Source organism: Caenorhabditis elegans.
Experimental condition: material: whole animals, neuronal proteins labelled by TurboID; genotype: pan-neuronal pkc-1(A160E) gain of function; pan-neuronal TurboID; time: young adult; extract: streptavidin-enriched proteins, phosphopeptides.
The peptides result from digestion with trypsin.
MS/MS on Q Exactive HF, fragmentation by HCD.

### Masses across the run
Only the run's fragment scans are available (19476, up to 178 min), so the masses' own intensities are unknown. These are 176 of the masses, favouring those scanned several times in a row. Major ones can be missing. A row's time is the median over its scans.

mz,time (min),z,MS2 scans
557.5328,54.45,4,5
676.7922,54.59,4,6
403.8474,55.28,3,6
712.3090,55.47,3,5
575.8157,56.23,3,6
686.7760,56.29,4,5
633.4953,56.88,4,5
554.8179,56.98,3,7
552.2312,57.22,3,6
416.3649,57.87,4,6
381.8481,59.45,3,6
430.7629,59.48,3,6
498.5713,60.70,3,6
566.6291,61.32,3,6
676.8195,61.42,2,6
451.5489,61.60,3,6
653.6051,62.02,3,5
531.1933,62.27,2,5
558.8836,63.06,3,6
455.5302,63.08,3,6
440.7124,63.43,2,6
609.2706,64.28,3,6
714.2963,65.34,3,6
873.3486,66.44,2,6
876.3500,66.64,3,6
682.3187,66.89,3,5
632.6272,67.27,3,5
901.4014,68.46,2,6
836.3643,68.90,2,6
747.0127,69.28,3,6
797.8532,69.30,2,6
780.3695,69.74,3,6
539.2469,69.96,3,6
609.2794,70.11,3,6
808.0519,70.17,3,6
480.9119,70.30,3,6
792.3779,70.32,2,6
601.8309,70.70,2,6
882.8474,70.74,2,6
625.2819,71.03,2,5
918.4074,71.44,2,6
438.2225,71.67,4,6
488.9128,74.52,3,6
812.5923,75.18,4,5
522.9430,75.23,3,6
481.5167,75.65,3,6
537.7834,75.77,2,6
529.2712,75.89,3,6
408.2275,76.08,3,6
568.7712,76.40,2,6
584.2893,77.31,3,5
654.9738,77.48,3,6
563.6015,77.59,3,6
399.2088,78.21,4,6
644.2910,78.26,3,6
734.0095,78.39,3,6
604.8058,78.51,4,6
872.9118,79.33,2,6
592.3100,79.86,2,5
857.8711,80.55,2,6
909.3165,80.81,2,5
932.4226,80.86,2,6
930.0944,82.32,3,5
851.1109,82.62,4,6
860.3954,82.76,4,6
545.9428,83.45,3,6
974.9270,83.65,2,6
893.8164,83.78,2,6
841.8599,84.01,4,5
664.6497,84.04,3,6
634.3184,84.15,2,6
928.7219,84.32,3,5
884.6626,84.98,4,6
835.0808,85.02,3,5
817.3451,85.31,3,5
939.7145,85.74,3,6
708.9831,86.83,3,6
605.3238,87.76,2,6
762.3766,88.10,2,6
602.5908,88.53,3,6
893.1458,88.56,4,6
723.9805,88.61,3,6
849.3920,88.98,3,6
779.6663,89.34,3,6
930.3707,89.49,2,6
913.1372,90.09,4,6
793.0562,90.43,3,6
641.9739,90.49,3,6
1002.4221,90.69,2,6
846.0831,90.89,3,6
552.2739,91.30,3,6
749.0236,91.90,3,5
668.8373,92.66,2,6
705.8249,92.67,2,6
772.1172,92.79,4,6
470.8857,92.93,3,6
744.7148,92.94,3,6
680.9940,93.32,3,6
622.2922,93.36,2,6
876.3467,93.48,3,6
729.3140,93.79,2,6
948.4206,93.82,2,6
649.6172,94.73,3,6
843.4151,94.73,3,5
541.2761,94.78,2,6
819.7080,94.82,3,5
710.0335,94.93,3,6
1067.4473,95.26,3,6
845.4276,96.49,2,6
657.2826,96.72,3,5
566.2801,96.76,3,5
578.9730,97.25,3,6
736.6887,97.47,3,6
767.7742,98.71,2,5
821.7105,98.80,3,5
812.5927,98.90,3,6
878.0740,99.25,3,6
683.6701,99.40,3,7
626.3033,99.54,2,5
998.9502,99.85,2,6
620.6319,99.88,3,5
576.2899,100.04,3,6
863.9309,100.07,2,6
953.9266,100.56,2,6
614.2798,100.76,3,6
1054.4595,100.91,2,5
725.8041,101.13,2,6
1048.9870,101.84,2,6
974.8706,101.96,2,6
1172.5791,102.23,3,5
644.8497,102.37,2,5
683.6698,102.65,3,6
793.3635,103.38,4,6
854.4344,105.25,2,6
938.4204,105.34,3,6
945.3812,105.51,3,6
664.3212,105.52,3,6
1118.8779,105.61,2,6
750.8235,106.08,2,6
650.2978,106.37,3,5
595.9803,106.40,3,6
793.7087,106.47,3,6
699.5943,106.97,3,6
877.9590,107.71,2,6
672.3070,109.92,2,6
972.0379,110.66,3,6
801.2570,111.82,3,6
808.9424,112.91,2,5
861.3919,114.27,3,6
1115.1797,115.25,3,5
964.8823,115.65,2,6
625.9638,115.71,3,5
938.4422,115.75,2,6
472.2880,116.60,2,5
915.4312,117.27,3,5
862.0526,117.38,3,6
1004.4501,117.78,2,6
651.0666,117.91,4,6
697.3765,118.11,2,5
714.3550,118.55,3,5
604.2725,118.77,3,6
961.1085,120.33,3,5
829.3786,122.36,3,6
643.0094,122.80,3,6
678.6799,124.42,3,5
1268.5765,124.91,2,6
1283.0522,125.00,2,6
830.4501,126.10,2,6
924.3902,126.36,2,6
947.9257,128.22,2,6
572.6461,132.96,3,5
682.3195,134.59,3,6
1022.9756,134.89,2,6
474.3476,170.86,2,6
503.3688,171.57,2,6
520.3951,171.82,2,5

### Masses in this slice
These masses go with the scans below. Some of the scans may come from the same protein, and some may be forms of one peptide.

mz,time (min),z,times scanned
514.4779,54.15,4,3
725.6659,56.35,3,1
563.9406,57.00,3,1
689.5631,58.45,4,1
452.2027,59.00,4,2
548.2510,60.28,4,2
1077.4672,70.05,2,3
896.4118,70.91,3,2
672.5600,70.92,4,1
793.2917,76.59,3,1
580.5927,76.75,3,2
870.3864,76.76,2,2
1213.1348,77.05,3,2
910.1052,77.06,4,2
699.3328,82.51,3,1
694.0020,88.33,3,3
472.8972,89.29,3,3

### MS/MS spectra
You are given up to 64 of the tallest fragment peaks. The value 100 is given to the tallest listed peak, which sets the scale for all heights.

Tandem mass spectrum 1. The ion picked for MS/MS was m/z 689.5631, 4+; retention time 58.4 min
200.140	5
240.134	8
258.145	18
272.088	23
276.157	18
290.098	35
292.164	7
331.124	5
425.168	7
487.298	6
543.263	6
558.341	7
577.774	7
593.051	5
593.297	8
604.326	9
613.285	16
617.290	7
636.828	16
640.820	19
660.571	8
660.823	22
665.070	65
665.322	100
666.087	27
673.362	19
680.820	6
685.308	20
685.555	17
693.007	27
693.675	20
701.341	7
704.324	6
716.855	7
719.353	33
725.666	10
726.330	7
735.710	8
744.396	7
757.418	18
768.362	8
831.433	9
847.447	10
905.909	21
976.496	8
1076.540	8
Peptide matches:
1. SSDYKGGRPHS[Phospho]APSSGQEKDGSALEK (0.75)
2. SS[Phospho]DYKGGRPHSAPSSGQEKDGSALEK (0.05)
Localization is not certain.
Ions assigned under the best match:
y2 +EK	276.157
y6	604.326
y7 +D	719.353
y8 +K	847.447
y9 +E	976.496
y14++	716.855
y21+++	725.666
y22+++ +K	768.362
y23++++ +Y	617.290
b3 +SSD	290.098
b10++	543.263
y2-H2O	258.145
y7-H2O	701.341
b3-H2O	272.088
b11-H3PO4++	577.774
b12-H3PO4++	613.285
b18-H3PO4++	905.909
p-H3PO4++++	665.070
p-NH3++++	685.308
int YK	292.164
int DGSA	331.124
p-H3PO4++++ isotope	665.322
p-NH3++++ isotope	685.555

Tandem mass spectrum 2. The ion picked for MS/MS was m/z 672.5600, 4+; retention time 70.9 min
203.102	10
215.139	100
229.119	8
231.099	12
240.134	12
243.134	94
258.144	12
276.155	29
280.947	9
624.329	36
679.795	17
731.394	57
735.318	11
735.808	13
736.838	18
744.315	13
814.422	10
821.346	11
Peptide matches:
1. LEIEKDTAGAATETDETT[Phospho]PKTEEK (0.65)
2. LEIEKDTAGAATET[Phospho]DETTPKTEEK (0.10)
3. LEIEKDTAGAATETDET[Phospho]TPKTEEK (0.10)
Localization is not certain.
Ions assigned under the best match:
y2 +EK	276.155
y3++ +E	203.102
y6 +PKT	731.394
y11++	679.795
y12++ +E	744.315
b2 +LE	243.134
y2-H2O	258.144
y7-H3PO4	814.422
y12-H2O++	735.318
y12-NH3++	735.808
y14-H2O++	821.346
a2	215.139
int TE	231.099

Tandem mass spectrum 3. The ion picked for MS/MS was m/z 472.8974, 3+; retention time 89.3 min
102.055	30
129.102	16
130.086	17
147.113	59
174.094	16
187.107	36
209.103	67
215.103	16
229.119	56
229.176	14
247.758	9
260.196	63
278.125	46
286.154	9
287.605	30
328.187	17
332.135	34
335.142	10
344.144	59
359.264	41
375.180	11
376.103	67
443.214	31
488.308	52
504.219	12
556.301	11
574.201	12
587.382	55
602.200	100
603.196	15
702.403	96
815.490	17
Peptide matches:
1. AHS[Phospho]PEIDVEVIK (0.99)
Ions assigned:
y1 +K	147.113
y2 +I	260.196
y3 +V	359.264
y4 +E	488.308
y5 +V	587.382
y6 +D	702.403
y7 +I	815.490
b2 +AH	209.103
b3 +S[Phospho]	376.103
b5 +PE	602.200
y1-H2O	129.102
y1-NH3	130.086
b3-H3PO4	278.125
b4-H3PO4	375.180
b5-H3PO4	504.219
a5	574.201
int DV-CO	187.107
int DV	215.103
int ID	229.119
int IDV	328.187
int DVE	344.144
int DVEV	443.214
immonium E	102.055

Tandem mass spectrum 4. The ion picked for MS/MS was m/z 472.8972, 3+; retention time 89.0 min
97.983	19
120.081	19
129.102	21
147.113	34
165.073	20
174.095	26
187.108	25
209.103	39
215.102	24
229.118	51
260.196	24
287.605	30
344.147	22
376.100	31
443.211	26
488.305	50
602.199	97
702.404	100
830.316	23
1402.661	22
The same precursor as scan 3 and at about the same time. Recurring here: scan 3's b2, b3, b5, y1, y2, y4 and y6.
Peptide matches:
1. AHS[Phospho]PEIDVEVIK (0.99)
Ions assigned:
y1 +K	147.113
y2 +I	260.196
y4 +EV	488.305
y6 +DV	702.404
b2 +AH	209.103
b3 +S[Phospho]	376.100
b5 +PE	602.199
b7 +ID	830.316
y1-H2O	129.102
int DV-CO	187.108
int DV	215.102
int ID	229.118
int DVE	344.147
int DVEV	443.211

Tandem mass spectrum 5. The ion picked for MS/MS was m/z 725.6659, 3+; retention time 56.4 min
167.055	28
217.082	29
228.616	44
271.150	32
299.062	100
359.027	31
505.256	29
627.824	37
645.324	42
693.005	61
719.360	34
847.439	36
Peptide matches:
1. GGRPHS[Phospho]APSSGQEKDGSALEK (0.75)
2. GGRPHSAPSS[Phospho]GQEKDGSALEK (0.05)
3. GGRPHSAPS[Phospho]SGQEKDGSALEK (0.05)
Localization is not certain.
Ions assigned under the best match:
y7	719.360
y8 +K	847.439
b3 +GGR	271.150
b5 +PH	505.256
b7-H3PO4	645.324
p-H3PO4+++	693.005

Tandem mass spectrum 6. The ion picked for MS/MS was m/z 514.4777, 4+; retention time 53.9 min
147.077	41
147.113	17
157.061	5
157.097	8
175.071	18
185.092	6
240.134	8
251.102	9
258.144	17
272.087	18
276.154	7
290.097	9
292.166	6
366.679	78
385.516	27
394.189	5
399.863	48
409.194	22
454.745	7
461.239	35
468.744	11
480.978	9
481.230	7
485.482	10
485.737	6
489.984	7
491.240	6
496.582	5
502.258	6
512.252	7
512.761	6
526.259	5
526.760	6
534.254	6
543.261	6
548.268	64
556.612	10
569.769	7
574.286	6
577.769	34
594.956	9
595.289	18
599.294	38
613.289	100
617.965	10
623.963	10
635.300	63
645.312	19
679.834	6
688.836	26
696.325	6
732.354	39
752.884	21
Peptide matches:
1. SSDYKGGRPHS[Phospho]APSSGQEK (0.99)
Ions assigned:
y1 +K	147.113
y2 +E	276.154
y4 +GQ	461.239
y5 +S	548.268
y6 +S	635.300
y7 +P	732.354
y7++	366.679
b2 +SS	175.071
b3 +D	290.097
b10++	543.261
y2-H2O	258.144
y14-H3PO4++	688.836
y15-H3PO4++	752.884
b2-H2O	157.061
b3-H2O	272.087
b10-H2O++	534.254
b11-H3PO4++	577.769
b12-H3PO4++	613.289
a2	147.077
p-H3PO4++++	489.984
int PS-CO	157.097
int PS	185.092
int YK	292.166

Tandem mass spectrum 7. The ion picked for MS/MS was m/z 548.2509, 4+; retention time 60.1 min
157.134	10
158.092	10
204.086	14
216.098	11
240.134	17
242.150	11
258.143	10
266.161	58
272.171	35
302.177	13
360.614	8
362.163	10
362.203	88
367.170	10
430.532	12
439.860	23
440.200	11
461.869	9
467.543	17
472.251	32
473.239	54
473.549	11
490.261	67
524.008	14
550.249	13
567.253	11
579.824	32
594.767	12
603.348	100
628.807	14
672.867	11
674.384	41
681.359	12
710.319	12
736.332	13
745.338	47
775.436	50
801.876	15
Peptide matches:
1. HKGEDS[Phospho]SEKHAETALQSQK (0.50)
2. HKGEDSS[Phospho]EKHAETALQSQK (0.45)
Localization is not certain.
Ions assigned under the best match:
y3 +SQK	362.203
y4 +Q	490.261
y5 +L	603.348
y5++	302.177
y6 +A	674.384
y7 +T	775.436
b2 +HK	266.161
b5 +GED	567.253
y2-NH3	258.143
y4-H2O	472.251
y4-NH3	473.239
b14-H3PO4++	745.338
b15-H3PO4++	801.876
int QS	216.098
int LQ	242.150

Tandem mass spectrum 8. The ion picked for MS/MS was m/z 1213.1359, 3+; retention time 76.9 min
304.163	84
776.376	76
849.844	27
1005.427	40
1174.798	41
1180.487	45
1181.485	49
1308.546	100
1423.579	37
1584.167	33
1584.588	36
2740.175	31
Peptide matches:
1. SSAGAGGGGGC[Carbamidomethyl]VADRGEHDS[Phospho]SFDDSTDNDLTEEER (0.30)
2. SSAGAGGGGGC[Carbamidomethyl]VADRGEHDSS[Phospho]FDDSTDNDLTEEER (0.25)
Localization is not certain.
Ions assigned under the best match:
y2 +ER	304.163
y6	776.376
y11	1308.546
y12 +D	1423.579
b19++	849.844
p-H3PO4+++	1180.487

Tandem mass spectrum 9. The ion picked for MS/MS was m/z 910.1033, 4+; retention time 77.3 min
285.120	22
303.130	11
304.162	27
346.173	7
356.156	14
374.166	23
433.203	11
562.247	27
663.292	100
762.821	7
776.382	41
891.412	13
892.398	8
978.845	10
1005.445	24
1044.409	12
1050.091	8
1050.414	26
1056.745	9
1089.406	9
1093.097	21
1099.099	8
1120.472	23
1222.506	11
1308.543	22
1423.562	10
Peptide matches:
1. SSAGAGGGGGC[Carbamidomethyl]VADRGEHDS[Phospho]SFDDSTDNDLTEEER (0.40)
2. SSAGAGGGGGC[Carbamidomethyl]VADRGEHDSS[Phospho]FDDSTDNDLTEEER (0.40)
Localization is not certain.
Ions assigned under the best match:
y2 +ER	304.162
y3 +E	433.203
y4 +E	562.247
y5 +T	663.292
y6 +L	776.382
y7 +D	891.412
y8 +N	1005.445
y9 +D	1120.472
y11 +ST	1308.543
y12 +D	1423.562
b4	303.130
b5 +A	374.166
b4-H2O	285.120
b5-H2O	356.156
a5	346.173

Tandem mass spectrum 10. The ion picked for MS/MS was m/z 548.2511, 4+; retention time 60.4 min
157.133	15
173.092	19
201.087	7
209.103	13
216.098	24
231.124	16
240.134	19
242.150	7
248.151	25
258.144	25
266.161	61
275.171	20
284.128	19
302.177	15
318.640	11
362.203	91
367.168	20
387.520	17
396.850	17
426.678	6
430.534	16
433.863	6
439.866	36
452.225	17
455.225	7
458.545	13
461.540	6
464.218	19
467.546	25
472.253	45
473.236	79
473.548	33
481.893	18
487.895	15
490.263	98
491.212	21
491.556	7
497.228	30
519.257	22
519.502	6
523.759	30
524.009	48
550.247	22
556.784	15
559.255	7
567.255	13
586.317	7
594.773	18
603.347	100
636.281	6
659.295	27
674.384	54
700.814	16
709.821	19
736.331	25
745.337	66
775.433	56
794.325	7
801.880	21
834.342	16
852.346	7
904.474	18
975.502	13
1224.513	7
Peptide matches:
1. HKGEDS[Phospho]SEKHAETALQSQK (0.85)
2. HKGEDSS[Phospho]EKHAETALQSQK (0.15)
Localization is not certain.
Ions assigned under the best match:
y2 +QK	275.171
y3 +S	362.203
y4 +Q	490.263
y5 +L	603.347
y5++	302.177
y6 +A	674.384
y7 +T	775.433
y8 +E	904.474
y9 +A	975.502
y10++ +H	556.784
b2 +HK	266.161
b4 +GE	452.225
b5 +D	567.255
b5++	284.128
b14++	794.325
y2-NH3	258.144
y3-NH3++	173.092
y4-H2O	472.253
y4-NH3	473.236
y5-NH3	586.317
b2-H2O	248.151
b6-H3PO4++	318.640
b8-H3PO4	852.346
b8-H3PO4++	426.678
b10-H3PO4++	559.255
b11-H3PO4++	594.773
b12-H3PO4++	659.295
b13-H3PO4++	709.821
b14-H3PO4++	745.337
b15-H3PO4++	801.880
p-H3PO4++++	523.759
int AE	201.087
int HA	209.103
int QS	216.098
int LQ	242.150
p-H3PO4++++ isotope	524.009

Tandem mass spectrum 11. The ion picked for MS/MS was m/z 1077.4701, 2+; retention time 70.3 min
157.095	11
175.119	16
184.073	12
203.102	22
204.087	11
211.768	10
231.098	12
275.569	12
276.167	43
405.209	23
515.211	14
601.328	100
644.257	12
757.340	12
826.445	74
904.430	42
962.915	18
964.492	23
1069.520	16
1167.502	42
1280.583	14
Peptide matches:
1. TEPSSNEELSSS[Phospho]PQPVETR (0.80)
2. TEPSSNEELSS[Phospho]SPQPVETR (0.05)
Localization is not certain.
Ions assigned under the best match:
y1 +R	175.119
y2 +T	276.167
y3 +E	405.209
y5 +PV	601.328
y7 +PQ	826.445
y10 +SSS[Phospho]	1167.502
y11 +L	1280.583
b2 +TE	231.098
y10-H3PO4	1069.520
a2	203.102
int PSSNE	515.211
int PSSNEE	644.257

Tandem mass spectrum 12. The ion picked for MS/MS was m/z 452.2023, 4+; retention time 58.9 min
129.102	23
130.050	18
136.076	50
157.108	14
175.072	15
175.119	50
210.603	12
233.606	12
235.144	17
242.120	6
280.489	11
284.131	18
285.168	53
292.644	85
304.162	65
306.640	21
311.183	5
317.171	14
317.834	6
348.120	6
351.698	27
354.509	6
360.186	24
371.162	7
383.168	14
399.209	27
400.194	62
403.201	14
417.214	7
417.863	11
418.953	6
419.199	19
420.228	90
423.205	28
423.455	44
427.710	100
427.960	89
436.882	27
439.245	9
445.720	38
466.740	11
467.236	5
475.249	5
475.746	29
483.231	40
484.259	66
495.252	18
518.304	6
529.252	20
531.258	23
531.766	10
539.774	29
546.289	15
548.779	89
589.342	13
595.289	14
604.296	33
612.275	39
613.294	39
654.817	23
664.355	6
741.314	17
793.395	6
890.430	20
Peptide matches:
1. RQDT[Phospho]EEQHRLEER (0.99)
Ions assigned:
y1 +R	175.119
y2 +E	304.162
y4 +LE	546.289
y5++ +R	351.698
y6++ +H	420.228
y6+++	280.489
y7++ +Q	484.259
y8++ +E	548.779
b2 +RQ	285.168
b3 +D	400.194
y1-H2O	157.108
y7-H2O++	475.249
y7-NH3++	475.746
y8-H2O++	539.774
y9-H2O++	604.296
y10-H3PO4++	654.817
b3-NH3	383.168
b4-H3PO4	483.231
b4-H3PO4++	242.120
b5-H3PO4	612.275
b5-H3PO4++	306.640
b6-H3PO4	741.314
b6-H3PO4++	371.162
p-H3PO4++++	427.710
p-H3PO4++++ isotope	427.960

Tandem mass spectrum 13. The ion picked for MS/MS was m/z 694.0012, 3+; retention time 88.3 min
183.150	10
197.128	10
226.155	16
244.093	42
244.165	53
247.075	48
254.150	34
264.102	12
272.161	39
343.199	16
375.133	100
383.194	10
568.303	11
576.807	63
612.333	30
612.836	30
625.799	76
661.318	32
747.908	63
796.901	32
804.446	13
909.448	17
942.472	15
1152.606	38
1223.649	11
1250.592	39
Peptide matches:
1. MDQLGTIAPISNSNRAS[Phospho]PK (0.70)
2. MDQLGTIAPISNS[Phospho]NRASPK (0.10)
3. MDQLGTIAPIS[Phospho]NSNRASPK (0.05)
Localization is not certain.
Ions assigned under the best match:
y2 +PK	244.165
y11	1250.592
y11++	625.799
y12++ +A	661.318
y15++ +GTI	796.901
b2 +MD	247.075
b3 +Q	375.133
y2-H2O	226.155
y9-H3PO4	942.472
y11-H3PO4	1152.606
y11-H3PO4++	576.807
y12-H3PO4	1223.649
y12-H3PO4++	612.333
y15-H3PO4++	747.908
y16-H3PO4++	804.446
b9-H2O	909.448
int DQ	244.093
int LGT-H2O	254.150
int LGT	272.161
int GTIA	343.199
y12-H3PO4++ isotope	612.836

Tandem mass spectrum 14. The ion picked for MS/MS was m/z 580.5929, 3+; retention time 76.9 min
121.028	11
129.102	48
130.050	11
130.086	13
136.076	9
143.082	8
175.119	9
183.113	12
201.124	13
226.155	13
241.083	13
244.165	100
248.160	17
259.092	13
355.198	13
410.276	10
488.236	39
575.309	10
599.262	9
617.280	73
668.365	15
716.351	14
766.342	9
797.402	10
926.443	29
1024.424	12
Peptide matches:
1. KIS[Phospho]VEEEEVEDEPK (0.99)
Ions assigned:
y2 +PK	244.165
y4 +DE	488.236
y5 +E	617.280
y6 +V	716.351
b6	766.342
b8 +EE	1024.424
y1-H2O	129.102
y1-NH3	130.086
y2-H2O	226.155
y3-H2O	355.198
y5-H2O	599.262
b4-H3PO4	410.276
b6-H3PO4	668.365
b7-H3PO4	797.402
b8-H3PO4	926.443
int EE-H2O	241.083
int EE	259.092

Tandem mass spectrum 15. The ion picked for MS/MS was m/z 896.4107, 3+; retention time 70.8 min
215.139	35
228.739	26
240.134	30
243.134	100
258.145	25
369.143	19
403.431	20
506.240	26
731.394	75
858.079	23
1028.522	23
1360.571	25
Peptide matches:
1. LEIEKDTAGAATETDETT[Phospho]PKTEEK (0.30)
2. LEIEKDTAGAAT[Phospho]ETDETTPKTEEK (0.10)
3. LEIEKDTAGAATET[Phospho]DETTPKTEEK (0.10)
4. LEIEKDTAGAATETDET[Phospho]TPKTEEK (0.05)
Localization is not certain.
Ions assigned under the best match:
y4	506.240
y6 +PK	731.394
b2 +LE	243.134
b10	1028.522
y2-H2O	258.145
a2	215.139

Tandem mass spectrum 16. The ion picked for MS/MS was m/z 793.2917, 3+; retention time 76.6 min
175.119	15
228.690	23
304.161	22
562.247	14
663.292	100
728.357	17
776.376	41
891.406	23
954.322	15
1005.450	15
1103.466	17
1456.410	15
Peptide matches:
1. GEHDS[Phospho]SFDDSTDNDLTEEER (0.25)
2. GEHDSSFDDS[Phospho]TDNDLTEEER (0.25)
3. GEHDSS[Phospho]FDDSTDNDLTEEER (0.25)
4. GEHDSSFDDST[Phospho]DNDLTEEER (0.10)
Localization is not certain.
Ions assigned under the best match:
y1 +R	175.119
y2 +E	304.161
y4 +EE	562.247
y5 +T	663.292
y6 +L	776.376
y7 +D	891.406
y8 +N	1005.450

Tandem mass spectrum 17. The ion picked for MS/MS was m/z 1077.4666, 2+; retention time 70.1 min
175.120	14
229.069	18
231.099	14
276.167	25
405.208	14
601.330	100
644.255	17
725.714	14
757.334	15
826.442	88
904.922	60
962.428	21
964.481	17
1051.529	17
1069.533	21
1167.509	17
Peptide matches:
1. TEPSSNEELSSS[Phospho]PQPVETR (0.75)
2. TEPSSNEELS[Phospho]SSPQPVETR (0.10)
3. TEPSSNEELSS[Phospho]SPQPVETR (0.05)
Localization is not certain.
Ions assigned under the best match:
y1 +R	175.120
y2 +T	276.167
y3 +E	405.208
y5 +PV	601.330
y7 +PQ	826.442
y10 +SSS[Phospho]	1167.509
y17++	962.428
b2 +TE	231.099
y10-H3PO4	1069.533
int PSSNEE	644.255

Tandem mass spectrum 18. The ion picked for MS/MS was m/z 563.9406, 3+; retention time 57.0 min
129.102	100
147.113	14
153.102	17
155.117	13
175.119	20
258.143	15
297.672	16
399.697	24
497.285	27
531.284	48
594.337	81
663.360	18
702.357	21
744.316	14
Peptide matches:
1. RTDSNKNLS[Phospho]PPPQR (0.85)
Ions assigned:
y1 +R	175.119
y4 +PPQ	497.285
y5 +P	594.337
y5++	297.672
b6	702.357
y6-H3PO4	663.360
y6-NH3	744.316
b7-H2O++	399.697
p-H3PO4+++	531.284

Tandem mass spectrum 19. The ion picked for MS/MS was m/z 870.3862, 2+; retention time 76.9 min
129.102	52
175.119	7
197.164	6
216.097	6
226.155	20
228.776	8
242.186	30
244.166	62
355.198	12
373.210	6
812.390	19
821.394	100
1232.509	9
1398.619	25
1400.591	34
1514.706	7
Peptide matches:
1. KIS[Phospho]VEEEEVEDEPK (0.90)
Ions assigned:
y2 +PK	244.166
y3 +E	373.210
y10	1232.509
b2 +KI	242.186
y1-H2O	129.102
y2-H2O	226.155
y3-H2O	355.198
y12-H3PO4	1400.591
b12-H3PO4	1398.619
p-H3PO4++	821.394

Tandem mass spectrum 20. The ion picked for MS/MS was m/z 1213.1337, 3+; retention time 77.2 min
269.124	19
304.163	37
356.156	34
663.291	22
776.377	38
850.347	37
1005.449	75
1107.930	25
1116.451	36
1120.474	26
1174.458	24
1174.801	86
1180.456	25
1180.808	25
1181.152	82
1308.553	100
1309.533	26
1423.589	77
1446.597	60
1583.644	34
Peptide matches:
1. SSAGAGGGGGC[Carbamidomethyl]VADRGEHDSS[Phospho]FDDSTDNDLTEEER (0.35)
2. SSAGAGGGGGC[Carbamidomethyl]VADRGEHDS[Phospho]SFDDSTDNDLTEEER (0.35)
3. S[Phospho]SAGAGGGGGC[Carbamidomethyl]VADRGEHDSSFDDSTDNDLTEEER (0.10)
4. SS[Phospho]AGAGGGGGC[Carbamidomethyl]VADRGEHDSSFDDSTDNDLTEEER (0.05)
Localization is not certain.
Ions assigned under the best match:
y2 +ER	304.163
y5 +TEE	663.291
y6 +L	776.377
y8 +ND	1005.449
y9 +D	1120.474
y11 +ST	1308.553
y12 +D	1423.589
b17	1446.597
b18 +H	1583.644
b23++	1107.930
b5-H2O	356.156
b24-H3PO4++	1116.451
p-H3PO4+++	1180.456

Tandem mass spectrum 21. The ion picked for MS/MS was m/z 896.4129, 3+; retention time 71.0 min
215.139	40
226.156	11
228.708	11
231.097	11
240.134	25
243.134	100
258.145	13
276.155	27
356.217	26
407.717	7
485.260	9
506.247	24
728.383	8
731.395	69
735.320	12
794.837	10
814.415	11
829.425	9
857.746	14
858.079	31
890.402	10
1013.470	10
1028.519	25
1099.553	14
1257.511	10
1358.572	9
Peptide matches:
1. LEIEKDTAGAATETDETT[Phospho]PKTEEK (0.85)
2. LEIEKDTAGAATETDET[Phospho]TPKTEEK (0.05)
3. LEIEKDTAGAATET[Phospho]DETTPKTEEK (0.05)
Localization is not certain.
Ions assigned under the best match:
y2 +EK	276.155
y4 +TE	506.247
y6 +PK	731.395
y8 +TT[Phospho]	1013.470
y10 +DE	1257.511
y11 +T	1358.572
y13++ +TE	794.837
b2 +LE	243.134
b3 +I	356.217
b4 +E	485.260
b6 +KD	728.383
b7 +T	829.425
b10 +AGA	1028.519
b11 +A	1099.553
y2-H2O	258.145
y7-H3PO4++	407.717
a2	215.139
p-H2O+++	890.402
int PK	226.156
int TE	231.097

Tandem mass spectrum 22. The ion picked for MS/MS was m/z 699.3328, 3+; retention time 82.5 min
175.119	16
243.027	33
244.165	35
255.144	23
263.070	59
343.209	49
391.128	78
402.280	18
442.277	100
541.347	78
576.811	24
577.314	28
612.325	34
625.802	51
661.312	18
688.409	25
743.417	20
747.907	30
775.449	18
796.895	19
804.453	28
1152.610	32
Peptide matches:
1. M[Oxidation]DQLGTIAPISNSNRAS[Phospho]PK (0.65)
2. M[Oxidation]DQLGTIAPIS[Phospho]NSNRASPK (0.10)
3. M[Oxidation]DQLGTIAPISNS[Phospho]NRASPK (0.10)
Localization is not certain.
Ions assigned under the best match:
y2 +PK	244.165
y11++	625.802
y12++ +A	661.312
y15++ +GTI	796.895
b2 +M[Oxidation]D	263.070
b3 +Q	391.128
y11-H3PO4	1152.610
y11-H3PO4++	576.811
y12-H3PO4++	612.325
y15-H3PO4++	747.907
y16-H3PO4++	804.453
y11-H3PO4++ isotope	577.314

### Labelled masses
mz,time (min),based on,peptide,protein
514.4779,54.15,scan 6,SSDYKGGRPHS[Phospho]APSSGQEK,imph-1
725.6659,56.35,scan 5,GGRPHS[Phospho]APSSGQEKDGSALEK (site uncertain),imph-1
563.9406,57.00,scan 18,RTDSNKNLS[Phospho]PPPQR,MATH domain-containing protein (A5JYV7)
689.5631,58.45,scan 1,SSDYKGGRPHS[Phospho]APSSGQEKDGSALEK (site uncertain),imph-1
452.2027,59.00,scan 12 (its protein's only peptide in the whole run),RQDT[Phospho]EEQHRLEER,txt-13 (rests on one peptide)
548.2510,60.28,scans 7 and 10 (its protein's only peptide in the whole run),HKGEDS[Phospho]SEKHAETALQSQK (site uncertain),Sulfatase domain-containing protein (O62436) (rests on one peptide)
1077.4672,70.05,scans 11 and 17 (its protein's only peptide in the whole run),TEPSSNEELSSS[Phospho]PQPVETR (site uncertain),BEN domain-containing protein (G5EE62) (rests on one peptide)
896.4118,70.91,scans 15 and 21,LEIEKDTAGAATETDETT[Phospho]PKTEEK (site uncertain),pqn-27
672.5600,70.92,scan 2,LEIEKDTAGAATETDETT[Phospho]PKTEEK (site uncertain),pqn-27
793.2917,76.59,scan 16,GEHDS[Phospho]SFDDSTDNDLTEEER (site uncertain),pqn-27
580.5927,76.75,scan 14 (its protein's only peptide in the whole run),KIS[Phospho]VEEEEVEDEPK,GATOR2 complex protein MIO zinc-ribbon like domain-containing protein (O61201) (rests on one peptide)
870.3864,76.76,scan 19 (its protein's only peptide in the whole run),KIS[Phospho]VEEEEVEDEPK,GATOR2 complex protein MIO zinc-ribbon like domain-containing protein (O61201) (rests on one peptide)
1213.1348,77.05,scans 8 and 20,SSAGAGGGGGC[Carbamidomethyl]VADRGEHDSS[Phospho]FDDSTDNDLTEEER (site uncertain),pqn-27
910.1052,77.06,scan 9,SSAGAGGGGGC[Carbamidomethyl]VADRGEHDS[Phospho]SFDDSTDNDLTEEER (only a guess),"pqn-27, if the peptide is right"
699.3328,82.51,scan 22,M[Oxidation]DQLGTIAPISNSNRAS[Phospho]PK (site uncertain),imph-1
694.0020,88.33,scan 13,MDQLGTIAPISNSNRAS[Phospho]PK (site uncertain),imph-1
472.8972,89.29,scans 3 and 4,AHS[Phospho]PEIDVEVIK,MATH domain-containing protein (A5JYV7)

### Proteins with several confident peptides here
- Scans 1, 5, 6, 13 and 22: 4 peptides of K Homology domain-containing protein (imph-1, K8FE02). These scans cover residues 800-844 of its 854 residues.
- Scans 2, 16, 20 and 21: 3 peptides of Prion-like-(Q/N-rich)-domain-bearing protein (pqn-27, O02238). These scans cover residues 425-459 and 511-534 of its 534 residues. Scans 8, 9 and 15 may belong here too.
- Scans 3, 4 and 18: 2 peptides of MATH domain-containing protein (CELE_F30F8.5, A5JYV7). These scans cover residues 23-34 and 61-74 of its 271 residues.